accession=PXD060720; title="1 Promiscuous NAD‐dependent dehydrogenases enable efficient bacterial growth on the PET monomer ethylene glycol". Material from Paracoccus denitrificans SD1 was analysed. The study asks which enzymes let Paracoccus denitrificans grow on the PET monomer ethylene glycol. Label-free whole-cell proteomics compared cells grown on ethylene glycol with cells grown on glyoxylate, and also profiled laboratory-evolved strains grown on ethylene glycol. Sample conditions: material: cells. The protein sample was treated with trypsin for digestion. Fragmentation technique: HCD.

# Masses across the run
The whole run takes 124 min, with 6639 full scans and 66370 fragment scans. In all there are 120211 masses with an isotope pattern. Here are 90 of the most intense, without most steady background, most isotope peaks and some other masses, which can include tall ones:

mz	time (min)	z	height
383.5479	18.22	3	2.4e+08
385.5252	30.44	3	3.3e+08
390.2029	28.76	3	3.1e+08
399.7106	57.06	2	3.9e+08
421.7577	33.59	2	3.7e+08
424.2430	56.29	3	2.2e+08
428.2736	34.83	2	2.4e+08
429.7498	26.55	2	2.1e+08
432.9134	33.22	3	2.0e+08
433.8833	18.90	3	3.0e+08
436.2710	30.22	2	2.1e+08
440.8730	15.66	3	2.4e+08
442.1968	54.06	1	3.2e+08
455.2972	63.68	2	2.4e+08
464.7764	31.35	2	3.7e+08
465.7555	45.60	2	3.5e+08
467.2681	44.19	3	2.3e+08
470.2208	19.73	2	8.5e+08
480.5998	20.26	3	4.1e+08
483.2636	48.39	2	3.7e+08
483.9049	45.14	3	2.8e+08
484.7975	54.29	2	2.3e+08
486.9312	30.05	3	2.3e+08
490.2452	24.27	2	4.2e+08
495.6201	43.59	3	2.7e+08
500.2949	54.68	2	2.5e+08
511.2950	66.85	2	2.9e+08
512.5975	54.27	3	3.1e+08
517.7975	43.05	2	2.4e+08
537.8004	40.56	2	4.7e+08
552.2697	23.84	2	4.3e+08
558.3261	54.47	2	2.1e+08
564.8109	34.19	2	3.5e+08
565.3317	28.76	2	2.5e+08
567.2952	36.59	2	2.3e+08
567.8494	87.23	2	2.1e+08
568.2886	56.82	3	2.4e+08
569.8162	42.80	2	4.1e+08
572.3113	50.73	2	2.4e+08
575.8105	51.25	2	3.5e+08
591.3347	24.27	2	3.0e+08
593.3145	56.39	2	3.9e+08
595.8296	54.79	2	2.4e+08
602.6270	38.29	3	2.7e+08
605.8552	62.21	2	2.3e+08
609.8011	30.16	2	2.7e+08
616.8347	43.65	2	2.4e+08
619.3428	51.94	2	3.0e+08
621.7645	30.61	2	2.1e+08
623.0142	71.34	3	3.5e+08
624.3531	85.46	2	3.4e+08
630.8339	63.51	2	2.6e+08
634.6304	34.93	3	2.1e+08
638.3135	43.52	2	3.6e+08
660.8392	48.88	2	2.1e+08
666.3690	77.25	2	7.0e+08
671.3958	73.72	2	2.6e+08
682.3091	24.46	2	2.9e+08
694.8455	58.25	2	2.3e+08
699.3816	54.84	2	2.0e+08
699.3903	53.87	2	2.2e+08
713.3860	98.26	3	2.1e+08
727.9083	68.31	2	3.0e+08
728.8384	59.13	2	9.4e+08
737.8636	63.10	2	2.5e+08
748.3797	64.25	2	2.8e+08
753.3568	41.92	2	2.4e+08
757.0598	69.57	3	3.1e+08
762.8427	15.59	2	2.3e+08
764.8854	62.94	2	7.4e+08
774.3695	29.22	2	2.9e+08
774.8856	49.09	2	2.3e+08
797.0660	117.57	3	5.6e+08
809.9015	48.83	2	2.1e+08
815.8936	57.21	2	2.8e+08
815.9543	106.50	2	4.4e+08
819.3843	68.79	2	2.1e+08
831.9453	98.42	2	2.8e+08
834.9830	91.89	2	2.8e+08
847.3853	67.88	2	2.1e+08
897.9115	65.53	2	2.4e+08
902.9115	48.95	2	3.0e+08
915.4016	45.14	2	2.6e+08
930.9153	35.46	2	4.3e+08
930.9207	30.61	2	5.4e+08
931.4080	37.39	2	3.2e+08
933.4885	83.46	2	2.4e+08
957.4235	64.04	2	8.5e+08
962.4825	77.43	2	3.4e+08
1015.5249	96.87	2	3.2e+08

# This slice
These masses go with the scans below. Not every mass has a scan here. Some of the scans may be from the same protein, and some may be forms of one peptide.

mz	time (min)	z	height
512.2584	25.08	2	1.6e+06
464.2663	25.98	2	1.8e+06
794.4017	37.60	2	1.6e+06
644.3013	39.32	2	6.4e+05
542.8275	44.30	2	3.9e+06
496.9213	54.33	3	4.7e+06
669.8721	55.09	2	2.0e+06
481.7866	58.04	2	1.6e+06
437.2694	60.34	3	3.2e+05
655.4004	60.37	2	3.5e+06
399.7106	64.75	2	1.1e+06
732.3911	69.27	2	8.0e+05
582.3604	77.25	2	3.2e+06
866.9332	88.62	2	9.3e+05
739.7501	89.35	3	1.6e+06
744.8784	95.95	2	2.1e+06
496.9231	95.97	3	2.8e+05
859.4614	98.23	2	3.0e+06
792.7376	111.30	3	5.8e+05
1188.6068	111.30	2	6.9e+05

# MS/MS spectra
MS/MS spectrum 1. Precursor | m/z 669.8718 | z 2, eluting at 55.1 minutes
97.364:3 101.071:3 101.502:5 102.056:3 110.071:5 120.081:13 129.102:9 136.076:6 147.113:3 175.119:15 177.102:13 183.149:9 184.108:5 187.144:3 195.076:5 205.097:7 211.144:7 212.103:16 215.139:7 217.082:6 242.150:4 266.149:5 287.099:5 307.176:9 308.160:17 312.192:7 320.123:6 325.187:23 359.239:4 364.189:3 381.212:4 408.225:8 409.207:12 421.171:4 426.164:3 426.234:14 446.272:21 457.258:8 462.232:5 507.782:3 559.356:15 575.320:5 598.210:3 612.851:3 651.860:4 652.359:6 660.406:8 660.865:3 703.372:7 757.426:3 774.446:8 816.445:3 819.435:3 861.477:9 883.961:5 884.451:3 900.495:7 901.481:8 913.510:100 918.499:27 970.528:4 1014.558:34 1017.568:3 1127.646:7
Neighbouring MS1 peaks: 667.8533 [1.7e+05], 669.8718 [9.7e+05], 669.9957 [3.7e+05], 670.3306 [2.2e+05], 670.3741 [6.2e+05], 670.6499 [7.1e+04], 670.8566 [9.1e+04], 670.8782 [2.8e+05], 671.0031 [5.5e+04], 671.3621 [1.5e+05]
Possible sequences:
1. NPLTPIQLSAER | 99%
Source protein: histidine kinase (Pden_4128, A1B9J8)
Ions assigned: 913.510 -> y8, 1014.558 -> y9, 325.187 -> b3, 308.160 -> b3-NH3, 212.103 -> b2, 175.119 -> y1, 426.234 -> b4, 409.207 -> b4-NH3, 307.176 -> b3-H2O, 183.149 -> internal PL-CO, 408.225 -> b4-H2O, 457.258 -> y8++, 211.144 -> internal PL, 312.192 -> internal PLT, 1127.646 -> y10, 703.372 -> y6, 215.139 -> internal LT, 575.320 -> y5, 184.108 -> a2, 195.076 -> b2-NH3, 462.232 -> y4, 242.150 -> internal IQ, 660.865 -> prec-H2O++, 102.056 -> imm(E), 101.071 -> imm(Q), 1017.568 -> b10-H2O, 507.782 -> y9++, 187.144 -> internal LT-CO, 612.851 -> y11++
Probable second peptide in the scan: GFDTQGVDGNVGSNTISAIR (3+), giving 205.097 -> b2, 320.123 -> b3, 359.239 -> y3, 421.171 -> b4, 446.272 -> y4, 559.356 -> y5, 660.406 -> y6, 774.446 -> y7, 861.477 -> y8, 918.499 -> y9

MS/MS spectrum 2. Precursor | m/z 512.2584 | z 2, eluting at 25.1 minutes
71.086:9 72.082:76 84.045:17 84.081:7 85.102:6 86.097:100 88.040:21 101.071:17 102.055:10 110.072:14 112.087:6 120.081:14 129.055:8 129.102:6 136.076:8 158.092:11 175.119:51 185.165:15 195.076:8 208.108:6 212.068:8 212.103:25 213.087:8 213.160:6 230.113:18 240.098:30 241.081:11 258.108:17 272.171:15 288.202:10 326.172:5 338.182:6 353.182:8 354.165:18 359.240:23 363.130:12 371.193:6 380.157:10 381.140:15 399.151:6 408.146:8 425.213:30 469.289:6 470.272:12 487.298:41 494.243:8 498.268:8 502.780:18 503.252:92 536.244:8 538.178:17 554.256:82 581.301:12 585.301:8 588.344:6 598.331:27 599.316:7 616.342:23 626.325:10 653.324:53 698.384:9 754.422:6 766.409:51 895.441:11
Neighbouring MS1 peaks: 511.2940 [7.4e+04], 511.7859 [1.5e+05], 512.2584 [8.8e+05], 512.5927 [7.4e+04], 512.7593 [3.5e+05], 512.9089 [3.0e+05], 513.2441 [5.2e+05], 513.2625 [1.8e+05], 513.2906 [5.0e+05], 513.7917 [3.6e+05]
Possible sequences:
1. QELVESYR | 99%
Source protein: histidine kinase (Pden_4128, A1B9J8)
Ions assigned: 86.097 -> imm(L/I), 503.252 -> prec-H2O++, 554.256 -> y4, 72.082 -> imm(V), 653.324 -> y5, 766.409 -> y6, 175.119 -> y1, 240.098 -> b2-H2O, 425.213 -> y3, 230.113 -> a2, 354.165 -> b3-NH3, 84.045 -> imm(E-H2O), 258.108 -> b2, 101.071 -> a1, 185.165 -> internal LV-CO, 158.092 -> y1-NH3, 241.081 -> b2-NH3, 102.055 -> imm(E), 136.076 -> imm(Y), 536.244 -> y4-H2O, 353.182 -> b3-H2O, 371.193 -> b3, 112.087 -> imm(R-NH3), 338.182 -> y2, 213.160 -> internal LV

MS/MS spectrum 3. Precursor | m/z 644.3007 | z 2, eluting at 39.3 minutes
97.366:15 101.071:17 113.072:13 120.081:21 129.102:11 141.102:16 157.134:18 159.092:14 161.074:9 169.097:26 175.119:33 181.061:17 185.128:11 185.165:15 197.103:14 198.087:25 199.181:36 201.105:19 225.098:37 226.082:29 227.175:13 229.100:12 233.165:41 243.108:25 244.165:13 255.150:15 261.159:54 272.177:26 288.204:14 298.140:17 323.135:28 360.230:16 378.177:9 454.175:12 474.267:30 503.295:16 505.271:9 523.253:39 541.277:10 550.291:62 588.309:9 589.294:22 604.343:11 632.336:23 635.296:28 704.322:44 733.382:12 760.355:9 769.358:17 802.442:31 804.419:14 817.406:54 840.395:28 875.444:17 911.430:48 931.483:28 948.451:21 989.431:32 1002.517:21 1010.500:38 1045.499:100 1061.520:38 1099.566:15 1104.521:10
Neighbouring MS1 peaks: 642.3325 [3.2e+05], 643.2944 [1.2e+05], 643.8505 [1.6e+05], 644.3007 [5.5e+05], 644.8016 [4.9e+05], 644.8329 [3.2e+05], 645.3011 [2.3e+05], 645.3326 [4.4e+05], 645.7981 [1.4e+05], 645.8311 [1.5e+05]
Possible sequences:
1. QNPMLDDGELR | 99%
Source protein: histidine kinase (Pden_4128, A1B9J8)
Ions assigned: 1045.499 -> y9, 817.406 -> y7, 704.322 -> y6, 523.253 -> y9++, 225.098 -> b2-H2O, 175.119 -> y1, 474.267 -> y4, 226.082 -> b2-NH3, 323.135 -> b3-NH3, 635.296 -> prec-H2O++, 243.108 -> b2, 589.294 -> y5, 948.451 -> y8, 101.071 -> a1, 288.204 -> y2, 454.175 -> b4-NH3
Probable second peptide in the scan: LLGEAAEVSGSVR (2+), giving 227.175 -> b2, 505.271 -> y5, 604.343 -> y6, 733.382 -> y7, 804.419 -> y8, 1061.520 -> y11

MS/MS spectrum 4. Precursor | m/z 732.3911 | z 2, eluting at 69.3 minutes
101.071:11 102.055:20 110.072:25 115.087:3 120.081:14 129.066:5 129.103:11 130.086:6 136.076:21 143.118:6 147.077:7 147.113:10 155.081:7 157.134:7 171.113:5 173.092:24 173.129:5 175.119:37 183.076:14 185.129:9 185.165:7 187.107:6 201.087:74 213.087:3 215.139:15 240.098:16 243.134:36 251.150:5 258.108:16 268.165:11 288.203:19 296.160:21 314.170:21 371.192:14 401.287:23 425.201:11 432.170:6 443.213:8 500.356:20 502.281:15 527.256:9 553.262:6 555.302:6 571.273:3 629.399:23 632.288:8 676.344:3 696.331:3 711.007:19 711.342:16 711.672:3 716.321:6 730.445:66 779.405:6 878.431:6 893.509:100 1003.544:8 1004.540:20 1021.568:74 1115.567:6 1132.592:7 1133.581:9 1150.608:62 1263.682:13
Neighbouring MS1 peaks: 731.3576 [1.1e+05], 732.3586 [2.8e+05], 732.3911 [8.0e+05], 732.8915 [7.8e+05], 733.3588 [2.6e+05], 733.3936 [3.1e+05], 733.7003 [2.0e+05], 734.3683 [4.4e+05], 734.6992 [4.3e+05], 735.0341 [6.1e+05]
Possible sequences:
1. EALEQYTEVIIR | 99%
Source protein: histidine kinase (Pden_4128, A1B9J8)
Ions assigned: 893.509 -> y7, 1021.568 -> y8, 201.087 -> b2, 730.445 -> y6, 1150.608 -> y9, 175.119 -> y1, 243.134 -> internal LE, 173.092 -> a2, 629.399 -> y5, 401.287 -> y3, 296.160 -> b3-H2O, 136.076 -> imm(Y), 314.170 -> b3, 500.356 -> y4, 102.055 -> a1, 1004.540 -> y8-NH3, 288.203 -> y2, 258.108 -> internal EQ, 240.098 -> internal EQ-H2O, 502.281 -> y8-H2O++, 215.139 -> internal LE-CO, 183.076 -> b2-H2O, 371.192 -> internal LEQ, 101.071 -> imm(Q), 425.201 -> b4-H2O, 185.129 -> internal AL, 1133.581 -> y9-NH3, 443.213 -> b4, 1132.592 -> y9-H2O, 157.134 -> internal AL-CO, 553.262 -> b5-H2O, 716.321 -> b6-H2O, 571.273 -> b5

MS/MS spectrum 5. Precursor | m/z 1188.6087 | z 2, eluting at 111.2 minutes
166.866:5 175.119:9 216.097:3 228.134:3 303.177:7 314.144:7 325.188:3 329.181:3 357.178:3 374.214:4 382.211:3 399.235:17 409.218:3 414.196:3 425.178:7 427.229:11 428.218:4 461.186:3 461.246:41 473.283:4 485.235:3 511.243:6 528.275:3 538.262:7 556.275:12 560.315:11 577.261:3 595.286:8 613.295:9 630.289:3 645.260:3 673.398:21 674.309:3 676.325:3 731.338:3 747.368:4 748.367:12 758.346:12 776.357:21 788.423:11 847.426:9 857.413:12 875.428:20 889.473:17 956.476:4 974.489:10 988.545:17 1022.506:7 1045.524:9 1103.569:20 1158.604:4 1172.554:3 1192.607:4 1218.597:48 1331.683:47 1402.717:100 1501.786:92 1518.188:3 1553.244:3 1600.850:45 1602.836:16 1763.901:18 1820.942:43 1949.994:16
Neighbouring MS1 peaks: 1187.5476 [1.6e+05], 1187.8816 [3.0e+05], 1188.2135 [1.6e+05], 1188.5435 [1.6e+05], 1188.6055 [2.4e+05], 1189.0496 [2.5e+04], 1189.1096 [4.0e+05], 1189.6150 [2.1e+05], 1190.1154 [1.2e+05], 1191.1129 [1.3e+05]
Possible sequences:
1. GAAGGLEGYVVALDDVTDLVSAQR | 99%
Source protein: histidine kinase (Pden_4128, A1B9J8)
Ions assigned: 1402.717 -> y13, 1501.786 -> y14, 1218.597 -> y11, 1331.683 -> y12, 1600.850 -> y15, 1820.942 -> y17, 461.246 -> y4, 673.398 -> y6, 776.357 -> b9, 875.428 -> b10, 1103.569 -> y10, 1763.901 -> y16, 399.235 -> a6, 889.473 -> y8, 988.545 -> y9, 1949.994 -> y18, 758.346 -> b9-H2O, 857.413 -> b10-H2O, 748.367 -> a9, 556.275 -> b7, 788.423 -> y7, 427.229 -> b6, 560.315 -> y5, 974.489 -> b11, 175.119 -> y1, 847.426 -> a10, 1045.524 -> b12, 613.295 -> b8, 595.286 -> b8-H2O, 303.177 -> y2, 314.144 -> b5, 538.262 -> b7-H2O, 956.476 -> b11-H2O, 1158.604 -> b13, 374.214 -> y3, 357.178 -> internal GGLE, 528.275 -> a7, 228.134 -> internal GGL, 409.218 -> b6-H2O

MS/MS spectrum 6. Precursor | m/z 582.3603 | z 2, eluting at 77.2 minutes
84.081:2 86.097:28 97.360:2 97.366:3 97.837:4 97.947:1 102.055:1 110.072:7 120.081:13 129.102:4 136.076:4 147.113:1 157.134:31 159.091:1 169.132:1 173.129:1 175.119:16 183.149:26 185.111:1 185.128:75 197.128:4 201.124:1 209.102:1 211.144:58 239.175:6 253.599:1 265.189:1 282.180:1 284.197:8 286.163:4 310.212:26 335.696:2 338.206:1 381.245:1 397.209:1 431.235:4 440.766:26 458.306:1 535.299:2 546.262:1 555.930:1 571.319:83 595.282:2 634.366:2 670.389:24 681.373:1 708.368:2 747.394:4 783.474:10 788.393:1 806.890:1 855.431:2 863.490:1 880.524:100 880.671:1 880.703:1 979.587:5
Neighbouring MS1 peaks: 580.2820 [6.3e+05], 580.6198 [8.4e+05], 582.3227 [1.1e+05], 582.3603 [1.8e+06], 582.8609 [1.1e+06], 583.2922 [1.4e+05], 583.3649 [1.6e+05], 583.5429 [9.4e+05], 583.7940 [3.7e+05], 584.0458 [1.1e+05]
Possible sequences:
1. ALVPLVPLADR | 99%
Source protein: histidine kinase (Pden_4128, A1B9J8)
Ions assigned: 880.524 -> y8, 571.319 -> y5, 185.128 -> b2, 211.144 -> internal PL, 157.134 -> a2, 86.097 -> imm(L/I), 440.766 -> y8++, 310.212 -> internal LVP, 183.149 -> internal PL-CO, 670.389 -> y6, 175.119 -> y1, 783.474 -> y7, 284.197 -> b3, 979.587 -> y9, 286.163 -> y5++, 197.128 -> internal VP, 335.696 -> y6++, 397.209 -> internal PLAD, 169.132 -> internal VP-CO, 863.490 -> y8-NH3, 282.180 -> internal PLA, 381.245 -> b4

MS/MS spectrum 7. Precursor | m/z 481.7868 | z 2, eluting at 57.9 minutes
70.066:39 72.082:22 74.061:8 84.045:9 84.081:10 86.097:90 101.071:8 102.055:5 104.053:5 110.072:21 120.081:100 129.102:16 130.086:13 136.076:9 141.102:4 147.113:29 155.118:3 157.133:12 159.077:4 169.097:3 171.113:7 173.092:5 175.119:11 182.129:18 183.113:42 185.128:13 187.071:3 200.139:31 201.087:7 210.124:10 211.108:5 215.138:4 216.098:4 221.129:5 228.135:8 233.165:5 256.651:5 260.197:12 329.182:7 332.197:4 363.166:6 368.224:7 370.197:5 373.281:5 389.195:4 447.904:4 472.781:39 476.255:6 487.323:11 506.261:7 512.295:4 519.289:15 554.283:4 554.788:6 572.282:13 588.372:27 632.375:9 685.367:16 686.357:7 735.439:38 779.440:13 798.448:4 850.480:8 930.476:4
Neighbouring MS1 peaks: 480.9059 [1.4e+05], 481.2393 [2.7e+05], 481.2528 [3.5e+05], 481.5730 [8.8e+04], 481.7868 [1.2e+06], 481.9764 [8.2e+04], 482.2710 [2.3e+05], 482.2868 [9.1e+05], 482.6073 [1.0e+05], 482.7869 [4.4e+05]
Possible sequences:
1. QVFTNLLK | 90%
2. QVFTNLIK | 5%
The I/L forms fit the peaks equally well.
Source protein: histidine kinase (Pden_4128, A1B9J8)
Ions assigned under the best match: 120.081 -> imm(F), 86.097 -> imm(L/I), 472.781 -> prec-H2O++, 735.439 -> y6, 200.139 -> a2, 147.113 -> y1, 588.372 -> y5, 72.082 -> imm(V), 685.367 -> b6-H2O, 129.102 -> y1-H2O, 572.282 -> b5-H2O, 130.086 -> y1-NH3, 260.197 -> y2, 487.323 -> y4, 210.124 -> b2-H2O, 84.081 -> imm(K-NH3), 84.045 -> imm(Q-NH3), 228.135 -> b2, 101.071 -> a1, 74.061 -> imm(T), 686.357 -> b6-NH3, 368.224 -> y6++, 329.182 -> internal TNL, 476.255 -> b4, 363.166 -> internal FTN, 211.108 -> b2-NH3, 373.281 -> y3, 216.098 -> internal TN, 798.448 -> b7-H2O
Probable second peptide in the scan: IAFLSVSAR (2+), giving 175.119 -> y1, 185.128 -> b2, 332.197 -> b3, 519.289 -> y5, 632.375 -> y6, 779.440 -> y7, 850.480 -> y8

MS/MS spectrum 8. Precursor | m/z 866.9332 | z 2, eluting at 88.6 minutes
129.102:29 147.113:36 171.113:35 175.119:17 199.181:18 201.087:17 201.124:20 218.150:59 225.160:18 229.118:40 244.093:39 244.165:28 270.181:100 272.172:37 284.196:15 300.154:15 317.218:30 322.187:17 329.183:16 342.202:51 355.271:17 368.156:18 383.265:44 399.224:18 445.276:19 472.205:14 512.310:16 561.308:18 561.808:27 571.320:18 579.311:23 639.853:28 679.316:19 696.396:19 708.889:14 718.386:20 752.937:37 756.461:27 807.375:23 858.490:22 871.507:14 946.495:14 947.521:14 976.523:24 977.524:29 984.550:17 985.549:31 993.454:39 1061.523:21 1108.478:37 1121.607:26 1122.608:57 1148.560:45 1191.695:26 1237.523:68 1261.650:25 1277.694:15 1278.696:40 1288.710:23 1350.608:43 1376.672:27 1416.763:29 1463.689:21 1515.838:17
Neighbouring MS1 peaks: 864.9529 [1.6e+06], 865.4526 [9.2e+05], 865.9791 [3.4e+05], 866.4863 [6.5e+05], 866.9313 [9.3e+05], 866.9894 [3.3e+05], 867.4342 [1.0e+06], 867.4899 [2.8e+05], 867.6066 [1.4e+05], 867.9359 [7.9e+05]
Possible sequences:
1. GLVLIEDWQNNEFR | 99%
Source protein: histidine kinase (Pden_4128, A1B9J8)
Ions assigned: 270.181 -> b3, 1237.523 -> y9, 383.265 -> b4, 1350.608 -> y10, 993.454 -> y7, 1108.478 -> y8, 171.113 -> b2, 807.375 -> y6, 1463.689 -> y11, 679.316 -> y5, 322.187 -> y2, 355.271 -> a4, 175.119 -> y1
Probable second peptide in the scan: AGDIDLSDDIFGLEPR (2+), giving 244.093 -> b3, 272.172 -> y2, 472.205 -> b5, 571.320 -> y5, 718.386 -> y6, 946.495 -> y8, 1061.523 -> y9, 1148.560 -> y10, 1261.650 -> y11, 1376.672 -> y12

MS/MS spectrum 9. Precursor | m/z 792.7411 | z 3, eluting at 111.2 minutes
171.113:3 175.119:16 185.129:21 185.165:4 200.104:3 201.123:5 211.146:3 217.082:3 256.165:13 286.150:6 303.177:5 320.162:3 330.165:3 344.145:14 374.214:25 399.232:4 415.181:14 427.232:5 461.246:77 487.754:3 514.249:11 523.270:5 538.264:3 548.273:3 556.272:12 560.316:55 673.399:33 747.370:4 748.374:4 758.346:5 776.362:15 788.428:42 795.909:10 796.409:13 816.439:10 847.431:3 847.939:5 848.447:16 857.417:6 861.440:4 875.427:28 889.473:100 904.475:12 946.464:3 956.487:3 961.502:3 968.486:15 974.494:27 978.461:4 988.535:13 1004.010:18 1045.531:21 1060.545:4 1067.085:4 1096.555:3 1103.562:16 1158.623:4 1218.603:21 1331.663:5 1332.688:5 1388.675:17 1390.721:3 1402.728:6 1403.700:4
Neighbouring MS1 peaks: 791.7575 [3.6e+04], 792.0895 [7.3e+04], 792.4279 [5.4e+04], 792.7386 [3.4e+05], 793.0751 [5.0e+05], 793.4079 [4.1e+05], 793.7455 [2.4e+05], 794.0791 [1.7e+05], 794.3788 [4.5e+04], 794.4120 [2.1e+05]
The same neutral mass as scan 5, in a different charge state and at about the same time. Recurring here: scan 5's y6, y7, y8, y9, y10, y11, y12 and y13.
Possible sequences:
1. GAAGGLEGYVVALDDVTDLVSAQR | 99%
Source protein: histidine kinase (Pden_4128, A1B9J8)
Ions assigned: 889.473 -> y8, 461.246 -> y4, 560.316 -> y5, 788.428 -> y7, 673.399 -> y6, 875.427 -> b10, 974.494 -> b11, 374.214 -> y3, 1218.603 -> y11, 185.129 -> internal AL, 1045.531 -> b12, 1388.675 -> b15, 175.119 -> y1, 1103.562 -> y10, 776.362 -> b9, 415.181 -> internal ALDD, 344.145 -> internal LDD, 988.535 -> y9, 556.272 -> b7, 286.150 -> y2-NH3, 857.417 -> b10-H2O, 1402.728 -> y13, 427.232 -> b6, 303.177 -> y2, 1331.663 -> y12, 758.346 -> b9-H2O, 201.123 -> internal VT, 399.232 -> a6, 1158.623 -> b13, 1060.545 -> y20++, 217.082 -> internal TD, 200.104 -> b3, 538.264 -> b7-H2O, 847.431 -> a10, 171.113 -> internal GL, 320.162 -> internal GYV, 330.165 -> internal TDL, 956.487 -> b11-H2O

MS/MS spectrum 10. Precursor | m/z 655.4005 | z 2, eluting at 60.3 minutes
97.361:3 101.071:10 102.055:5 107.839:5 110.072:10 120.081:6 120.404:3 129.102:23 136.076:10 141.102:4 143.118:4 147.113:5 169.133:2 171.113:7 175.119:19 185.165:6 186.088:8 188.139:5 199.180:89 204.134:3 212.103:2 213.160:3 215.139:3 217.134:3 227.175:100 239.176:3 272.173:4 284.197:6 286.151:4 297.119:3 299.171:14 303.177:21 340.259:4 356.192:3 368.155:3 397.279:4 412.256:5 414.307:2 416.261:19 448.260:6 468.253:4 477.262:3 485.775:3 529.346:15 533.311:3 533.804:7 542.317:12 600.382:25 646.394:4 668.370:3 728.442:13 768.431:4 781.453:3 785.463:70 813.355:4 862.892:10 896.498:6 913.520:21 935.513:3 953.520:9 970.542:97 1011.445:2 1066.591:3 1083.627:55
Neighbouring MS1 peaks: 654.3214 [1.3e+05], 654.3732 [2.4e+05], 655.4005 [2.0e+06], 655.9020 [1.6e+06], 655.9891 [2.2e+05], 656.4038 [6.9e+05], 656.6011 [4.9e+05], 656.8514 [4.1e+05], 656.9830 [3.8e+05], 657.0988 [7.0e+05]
Possible sequences:
1. LLLGQGQALIQR | 99%
Source protein: histidine kinase (Pden_4128, A1B9J8)
Ions assigned: 227.175 -> b2, 970.542 -> y9, 199.180 -> a2, 785.463 -> y7, 1083.627 -> y10, 600.382 -> y5, 913.520 -> y8, 303.177 -> y2, 416.261 -> y3, 175.119 -> y1, 529.346 -> y4, 299.171 -> internal LGQ, 728.442 -> y6, 542.317 -> y10++, 101.071 -> imm(Q), 953.520 -> y9-NH3, 186.088 -> internal GQ, 533.804 -> y10-NH3++, 171.113 -> internal LG, 284.197 -> internal LLG, 896.498 -> y8-NH3, 412.256 -> internal LLGQ, 286.151 -> y2-NH3, 340.259 -> b3, 768.431 -> y7-NH3, 397.279 -> b4, 143.118 -> internal LG-CO, 646.394 -> prec-H2O++, 485.775 -> y9++, 1066.591 -> y10-NH3, 477.262 -> y9-NH3++, 781.453 -> b8, 356.192 -> internal LGQG

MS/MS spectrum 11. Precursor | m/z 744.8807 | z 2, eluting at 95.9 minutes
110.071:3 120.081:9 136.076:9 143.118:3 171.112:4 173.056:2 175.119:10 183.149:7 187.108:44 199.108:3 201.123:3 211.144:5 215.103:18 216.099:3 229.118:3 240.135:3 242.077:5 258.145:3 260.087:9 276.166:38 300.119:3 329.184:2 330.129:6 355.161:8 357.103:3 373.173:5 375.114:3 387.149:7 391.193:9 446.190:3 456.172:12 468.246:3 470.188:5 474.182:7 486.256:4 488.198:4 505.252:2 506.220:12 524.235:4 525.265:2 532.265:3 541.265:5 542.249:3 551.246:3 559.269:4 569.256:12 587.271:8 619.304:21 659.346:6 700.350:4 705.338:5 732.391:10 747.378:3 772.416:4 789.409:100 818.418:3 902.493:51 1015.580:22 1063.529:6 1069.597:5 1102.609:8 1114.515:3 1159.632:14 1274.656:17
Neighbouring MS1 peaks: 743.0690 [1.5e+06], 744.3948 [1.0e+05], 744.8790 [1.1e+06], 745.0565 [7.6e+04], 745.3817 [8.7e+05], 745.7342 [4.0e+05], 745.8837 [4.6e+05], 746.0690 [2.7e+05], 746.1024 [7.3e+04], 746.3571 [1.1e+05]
Possible sequences:
1. DVDGSLLGLLDDTR | 99%
Source protein: histidine kinase (Pden_4128, A1B9J8)
Ions assigned: 789.409 -> y7, 902.493 -> y8, 187.108 -> a2, 276.166 -> y2, 1015.580 -> y9, 619.304 -> y5, 215.103 -> b2, 1274.656 -> y12, 1159.632 -> y11, 456.172 -> b5-H2O, 506.220 -> y4, 569.256 -> b6-H2O, 732.391 -> y6, 175.119 -> y1, 260.087 -> internal DGS, 391.193 -> y3, 587.271 -> b6, 1102.609 -> y10, 474.182 -> b5, 387.149 -> b4, 330.129 -> b3, 373.173 -> internal DGSL, 242.077 -> internal DGS-H2O, 171.112 -> internal LG, 700.350 -> b7, 559.269 -> a6, 258.145 -> internal GSL, 446.190 -> a5, 240.135 -> internal GSL-H2O, 143.118 -> internal LG-CO, 201.123 -> internal SL, 229.118 -> internal LD, 173.056 -> internal DG

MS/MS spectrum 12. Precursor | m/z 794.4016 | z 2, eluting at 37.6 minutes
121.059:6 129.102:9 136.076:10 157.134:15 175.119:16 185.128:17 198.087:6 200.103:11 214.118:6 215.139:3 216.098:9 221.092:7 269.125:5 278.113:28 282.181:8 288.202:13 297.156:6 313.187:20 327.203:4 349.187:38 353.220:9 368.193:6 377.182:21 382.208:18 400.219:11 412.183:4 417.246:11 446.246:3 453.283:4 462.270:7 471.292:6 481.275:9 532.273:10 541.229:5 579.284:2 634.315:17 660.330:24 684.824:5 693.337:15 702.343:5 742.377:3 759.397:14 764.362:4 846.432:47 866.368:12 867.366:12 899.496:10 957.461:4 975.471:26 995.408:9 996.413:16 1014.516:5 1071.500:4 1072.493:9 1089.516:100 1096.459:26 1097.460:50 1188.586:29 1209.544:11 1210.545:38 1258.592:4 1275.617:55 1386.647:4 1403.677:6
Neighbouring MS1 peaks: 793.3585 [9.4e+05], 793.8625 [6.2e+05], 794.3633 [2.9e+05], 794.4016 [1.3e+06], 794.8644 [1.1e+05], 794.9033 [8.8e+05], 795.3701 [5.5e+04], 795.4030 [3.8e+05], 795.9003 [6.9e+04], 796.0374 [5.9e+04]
Possible sequences:
1. LAQSVNESVQDEIR | 99%
Source protein: histidine kinase (Pden_4128, A1B9J8)
Ions assigned: 1089.516 -> y9, 1275.617 -> y11, 846.432 -> y7, 1188.586 -> y10, 975.471 -> y8, 660.330 -> y5, 313.187 -> b3, 382.208 -> b4-H2O, 185.128 -> b2, 175.119 -> y1, 693.337 -> y12-H2O++, 157.134 -> a2, 759.397 -> y6, 288.202 -> y2, 417.246 -> y3, 400.219 -> b4, 200.103 -> internal AQ, 532.273 -> y4, 481.275 -> b5-H2O, 1072.493 -> y9-NH3, 216.098 -> internal QS, 198.087 -> internal QS-H2O, 214.118 -> internal VN, 1403.677 -> y12, 702.343 -> y12++, 1386.647 -> y12-NH3, 1258.592 -> y11-NH3, 957.461 -> y8-H2O, 1071.500 -> y9-H2O, 742.377 -> b7

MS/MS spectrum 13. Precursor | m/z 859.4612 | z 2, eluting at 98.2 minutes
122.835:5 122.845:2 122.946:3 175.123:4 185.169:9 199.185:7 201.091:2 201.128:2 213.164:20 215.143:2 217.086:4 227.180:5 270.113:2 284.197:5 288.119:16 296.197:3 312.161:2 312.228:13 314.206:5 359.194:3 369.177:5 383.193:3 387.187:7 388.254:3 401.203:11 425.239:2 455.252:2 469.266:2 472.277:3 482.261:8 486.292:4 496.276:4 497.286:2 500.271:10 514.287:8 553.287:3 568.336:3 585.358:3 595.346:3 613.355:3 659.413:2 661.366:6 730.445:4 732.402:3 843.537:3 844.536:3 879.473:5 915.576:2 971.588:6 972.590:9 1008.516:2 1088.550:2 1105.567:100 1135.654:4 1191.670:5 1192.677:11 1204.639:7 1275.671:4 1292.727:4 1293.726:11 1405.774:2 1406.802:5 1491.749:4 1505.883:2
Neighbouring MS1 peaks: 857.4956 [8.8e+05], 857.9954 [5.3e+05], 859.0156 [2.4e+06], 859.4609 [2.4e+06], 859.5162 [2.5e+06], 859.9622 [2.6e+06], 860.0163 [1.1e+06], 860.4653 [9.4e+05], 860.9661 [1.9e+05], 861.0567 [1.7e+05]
Possible sequences:
1. LLSEAVPEFAPLFER | 99%
Source protein: histidine kinase (Pden_4128, A1B9J8)
Ions assigned: 1105.567 -> y9, 288.119 -> internal SEA, 401.203 -> internal LSEA, 514.287 -> b5, 1204.639 -> y10, 387.187 -> internal SEAV, 661.366 -> y5, 879.473 -> y7, 314.206 -> b3, 496.276 -> b5-H2O, 1275.671 -> y11, 1491.749 -> y13, 486.292 -> a5, 595.346 -> b6-H2O, 553.287 -> y9++, 732.402 -> y6, 585.358 -> a6, 296.197 -> b3-H2O, 613.355 -> b6, 1088.550 -> y9-NH3, 425.239 -> b4-H2O, 1008.516 -> y8
Probable second peptide in the scan: IVVLTGYGAIATAVAAVK (2+), giving 312.228 -> b3, 388.254 -> y4, 659.413 -> y7, 730.445 -> y8, 971.588 -> y11, 1191.670 -> y13, 1292.727 -> y14

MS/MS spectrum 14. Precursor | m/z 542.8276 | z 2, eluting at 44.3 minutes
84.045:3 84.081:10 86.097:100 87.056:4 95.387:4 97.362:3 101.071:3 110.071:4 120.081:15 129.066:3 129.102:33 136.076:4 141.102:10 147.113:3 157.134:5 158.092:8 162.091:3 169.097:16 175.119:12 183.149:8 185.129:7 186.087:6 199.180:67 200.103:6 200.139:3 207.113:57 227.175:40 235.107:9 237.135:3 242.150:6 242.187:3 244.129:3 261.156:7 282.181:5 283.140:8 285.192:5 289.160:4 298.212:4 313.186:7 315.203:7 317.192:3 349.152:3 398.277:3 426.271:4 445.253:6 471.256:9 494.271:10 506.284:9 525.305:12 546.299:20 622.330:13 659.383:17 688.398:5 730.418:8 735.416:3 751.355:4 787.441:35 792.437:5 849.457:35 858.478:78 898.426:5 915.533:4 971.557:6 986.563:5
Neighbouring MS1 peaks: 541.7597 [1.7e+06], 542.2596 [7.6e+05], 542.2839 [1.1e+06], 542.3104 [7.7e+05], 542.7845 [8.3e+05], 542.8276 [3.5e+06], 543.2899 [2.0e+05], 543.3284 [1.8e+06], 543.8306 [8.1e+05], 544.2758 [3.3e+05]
Possible sequences:
1. LLAGALTQAAR | 99%
Source protein: histidine kinase (Pden_4128, A1B9J8)
Ions assigned: 86.097 -> imm(L/I), 858.478 -> y9, 199.180 -> a2, 227.175 -> b2, 787.441 -> y8, 546.299 -> y5, 659.383 -> y6, 175.119 -> y1, 158.092 -> y1-NH3, 730.418 -> y7, 313.186 -> internal LAGA, 185.129 -> internal LA, 242.150 -> internal LAG, 445.253 -> y4, 971.557 -> y10, 200.103 -> internal QA, 157.134 -> internal LA-CO, 298.212 -> b3, 426.271 -> b5, 398.277 -> a5, 101.071 -> imm(Q), 317.192 -> y3, 129.066 -> internal AG, 84.045 -> imm(Q-NH3)
Probable second peptide in the scan: SFGGIQGVYR (2+), giving 235.107 -> b2, 349.152 -> b4, 494.271 -> y4, 622.330 -> y5, 735.416 -> y6, 792.437 -> y7, 849.457 -> y8

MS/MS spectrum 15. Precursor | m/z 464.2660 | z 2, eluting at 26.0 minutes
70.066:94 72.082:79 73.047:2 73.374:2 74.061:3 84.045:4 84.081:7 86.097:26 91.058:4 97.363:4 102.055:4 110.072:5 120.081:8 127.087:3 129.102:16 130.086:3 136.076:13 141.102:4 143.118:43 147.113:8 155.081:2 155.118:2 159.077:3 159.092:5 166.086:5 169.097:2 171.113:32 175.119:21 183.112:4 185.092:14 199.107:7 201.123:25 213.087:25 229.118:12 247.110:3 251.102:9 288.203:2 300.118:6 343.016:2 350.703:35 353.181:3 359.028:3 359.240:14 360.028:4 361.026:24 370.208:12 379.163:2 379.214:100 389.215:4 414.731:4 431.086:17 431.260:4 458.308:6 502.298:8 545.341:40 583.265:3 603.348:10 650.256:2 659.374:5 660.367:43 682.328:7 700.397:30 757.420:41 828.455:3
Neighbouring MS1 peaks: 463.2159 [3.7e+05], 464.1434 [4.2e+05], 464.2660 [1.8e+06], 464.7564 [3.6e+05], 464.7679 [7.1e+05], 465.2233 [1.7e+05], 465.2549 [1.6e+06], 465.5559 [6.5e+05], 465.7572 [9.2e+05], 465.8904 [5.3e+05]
Possible sequences:
1. VAPDSVAIR | 99%
Source protein: histidine kinase (Pden_4128, A1B9J8)
Ions assigned: 379.214 -> y7++, 70.066 -> imm(P), 72.082 -> imm(V), 143.118 -> a2, 660.367 -> y6, 757.420 -> y7, 545.341 -> y5, 171.113 -> b2, 86.097 -> imm(L/I), 213.087 -> internal PD, 175.119 -> y1, 185.092 -> internal PD-CO, 359.240 -> y3, 370.208 -> y7-H2O++, 458.308 -> y4, 300.118 -> internal PDS, 414.731 -> y8++, 141.102 -> internal AP-CO, 828.455 -> y8, 288.203 -> y2, 169.097 -> internal AP
Probable second peptide in the scan: VEPTLVDR (2+), giving 229.118 -> b2, 389.215 -> y3, 502.298 -> y4, 603.348 -> y5, 700.397 -> y6

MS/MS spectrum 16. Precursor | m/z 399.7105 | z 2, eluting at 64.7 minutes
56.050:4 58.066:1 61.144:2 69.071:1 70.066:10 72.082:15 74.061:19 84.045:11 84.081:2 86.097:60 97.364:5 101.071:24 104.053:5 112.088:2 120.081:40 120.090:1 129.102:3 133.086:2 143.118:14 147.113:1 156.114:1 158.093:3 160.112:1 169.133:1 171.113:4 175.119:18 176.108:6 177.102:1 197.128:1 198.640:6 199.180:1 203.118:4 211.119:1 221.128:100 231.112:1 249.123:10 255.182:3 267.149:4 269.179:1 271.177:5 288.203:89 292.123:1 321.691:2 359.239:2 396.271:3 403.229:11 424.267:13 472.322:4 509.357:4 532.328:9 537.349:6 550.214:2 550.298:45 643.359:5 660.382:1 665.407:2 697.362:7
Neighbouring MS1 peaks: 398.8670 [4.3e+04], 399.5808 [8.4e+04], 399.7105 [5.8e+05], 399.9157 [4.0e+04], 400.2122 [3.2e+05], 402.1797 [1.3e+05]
Possible sequences: unassigned

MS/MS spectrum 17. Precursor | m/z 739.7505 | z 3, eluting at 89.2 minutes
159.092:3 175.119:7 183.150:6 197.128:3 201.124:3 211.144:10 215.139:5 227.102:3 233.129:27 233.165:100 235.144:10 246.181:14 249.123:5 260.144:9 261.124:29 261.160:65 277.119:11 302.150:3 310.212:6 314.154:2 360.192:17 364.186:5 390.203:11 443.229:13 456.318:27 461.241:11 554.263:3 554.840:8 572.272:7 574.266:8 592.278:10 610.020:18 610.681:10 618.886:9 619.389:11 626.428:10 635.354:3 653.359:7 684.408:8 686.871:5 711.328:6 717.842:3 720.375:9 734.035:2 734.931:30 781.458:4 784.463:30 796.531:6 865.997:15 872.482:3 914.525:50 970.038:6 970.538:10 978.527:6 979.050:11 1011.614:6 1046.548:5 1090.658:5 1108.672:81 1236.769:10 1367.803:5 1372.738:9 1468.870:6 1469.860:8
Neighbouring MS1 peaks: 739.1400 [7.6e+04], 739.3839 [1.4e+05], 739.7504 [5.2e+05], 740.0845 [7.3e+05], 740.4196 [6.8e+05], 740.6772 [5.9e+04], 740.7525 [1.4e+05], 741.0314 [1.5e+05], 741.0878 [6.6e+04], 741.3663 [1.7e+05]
Possible sequences:
1. LFEPYVTMKPGGTGLGLPIVK | 99%
Source protein: histidine kinase (Pden_4128, A1B9J8)
Ions assigned: 233.165 -> a2, 1108.672 -> y12, 261.160 -> b2, 914.525 -> y18++, 734.931 -> y15++, 784.463 -> y16++, 261.124 -> internal PY, 456.318 -> y4, 233.129 -> internal PY-CO, 610.020 -> y18+++, 360.192 -> internal PYV, 865.997 -> y17++, 246.181 -> y2, 461.241 -> internal PYVT, 619.389 -> y13++ M+1, 390.203 -> b3, 277.119 -> internal FE, 979.050 -> y19++, 592.278 -> internal PYVTM, 211.144 -> internal LP, 1236.769 -> y13, 626.428 -> y6, 970.538 -> y19-NH3++, 720.375 -> internal PYVTMK, 260.144 -> internal MK, 618.886 -> y13++, 684.408 -> y14++, 554.840 -> y12++, 310.212 -> internal PIV, 1011.614 -> y11, 796.531 -> y8, 970.038 -> y19-H2O++, 183.150 -> internal LP-CO, 249.123 -> internal FE-CO, 1367.803 -> y14, 1090.658 -> y12-H2O, 364.186 -> internal YVT, 227.102 -> internal EP, 201.124 -> internal VT

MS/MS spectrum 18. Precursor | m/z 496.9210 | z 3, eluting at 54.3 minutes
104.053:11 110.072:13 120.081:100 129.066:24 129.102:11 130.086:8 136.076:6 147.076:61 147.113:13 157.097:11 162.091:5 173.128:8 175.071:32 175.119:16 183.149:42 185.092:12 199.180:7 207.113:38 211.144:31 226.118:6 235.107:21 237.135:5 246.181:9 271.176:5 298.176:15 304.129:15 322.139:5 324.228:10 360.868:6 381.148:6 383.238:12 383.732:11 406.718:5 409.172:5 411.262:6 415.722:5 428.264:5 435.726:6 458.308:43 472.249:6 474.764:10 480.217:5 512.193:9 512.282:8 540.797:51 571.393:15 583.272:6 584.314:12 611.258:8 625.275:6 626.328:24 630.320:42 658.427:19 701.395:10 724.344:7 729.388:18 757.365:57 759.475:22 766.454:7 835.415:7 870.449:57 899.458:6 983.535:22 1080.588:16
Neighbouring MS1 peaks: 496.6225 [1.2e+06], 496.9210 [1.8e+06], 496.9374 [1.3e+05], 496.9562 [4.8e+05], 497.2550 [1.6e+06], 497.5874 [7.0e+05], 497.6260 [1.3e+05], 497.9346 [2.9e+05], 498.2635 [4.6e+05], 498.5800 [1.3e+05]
Possible sequences:
1. DVDGSLLGLLDDTR | 35%
Source protein: histidine kinase (Pden_4128, A1B9J8), if the peptide is right
Ions assigned: 870.449 -> b9, 757.365 -> b8, 983.535 -> b10, 175.119 -> y1

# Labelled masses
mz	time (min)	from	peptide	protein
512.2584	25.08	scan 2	QELVESYR	histidine kinase (A1B9J8)
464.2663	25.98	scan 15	VAPDSVAIR	histidine kinase (A1B9J8)
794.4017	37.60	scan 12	LAQSVNESVQDEIR	histidine kinase (A1B9J8)
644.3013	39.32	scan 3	QNPMLDDGELR	histidine kinase (A1B9J8)
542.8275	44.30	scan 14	LLAGALTQAAR	histidine kinase (A1B9J8)
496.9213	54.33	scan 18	DVDGSLLGLLDDTR (only a guess)	histidine kinase (A1B9J8), if the peptide is right
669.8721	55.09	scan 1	NPLTPIQLSAER	histidine kinase (A1B9J8)
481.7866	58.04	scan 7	QVFTNLLK	histidine kinase (A1B9J8)
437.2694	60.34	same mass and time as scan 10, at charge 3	LLLGQGQALIQR	histidine kinase (A1B9J8)
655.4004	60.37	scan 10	LLLGQGQALIQR	histidine kinase (A1B9J8)
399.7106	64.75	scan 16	unlabelled	-
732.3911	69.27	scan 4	EALEQYTEVIIR	histidine kinase (A1B9J8)
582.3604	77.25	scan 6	ALVPLVPLADR	histidine kinase (A1B9J8)
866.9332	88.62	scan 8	GLVLIEDWQNNEFR	histidine kinase (A1B9J8)
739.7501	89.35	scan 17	LFEPYVTMKPGGTGLGLPIVK	histidine kinase (A1B9J8)
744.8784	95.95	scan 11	DVDGSLLGLLDDTR	histidine kinase (A1B9J8)
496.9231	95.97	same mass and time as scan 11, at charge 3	DVDGSLLGLLDDTR	histidine kinase (A1B9J8)
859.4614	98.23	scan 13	LLSEAVPEFAPLFER	histidine kinase (A1B9J8)
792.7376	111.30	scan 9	GAAGGLEGYVVALDDVTDLVSAQR	histidine kinase (A1B9J8)
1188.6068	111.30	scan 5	GAAGGLEGYVVALDDVTDLVSAQR	histidine kinase (A1B9J8)

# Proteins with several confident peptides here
- Scans 1, 2, 3, 4, 5, 6, 7, 8, 9, 10, 11, 12, 13, 14, 15 and 17: 15 peptides of histidine kinase (Pden_4128, A1B9J8). These scans cover residues 163-196, 237-261, 268-281, 378-385, 436-464, 483-506, 523-534, 548-559, 626-633, 660-668 and 683-703 of its 752 residues. Scan 18 may belong here too.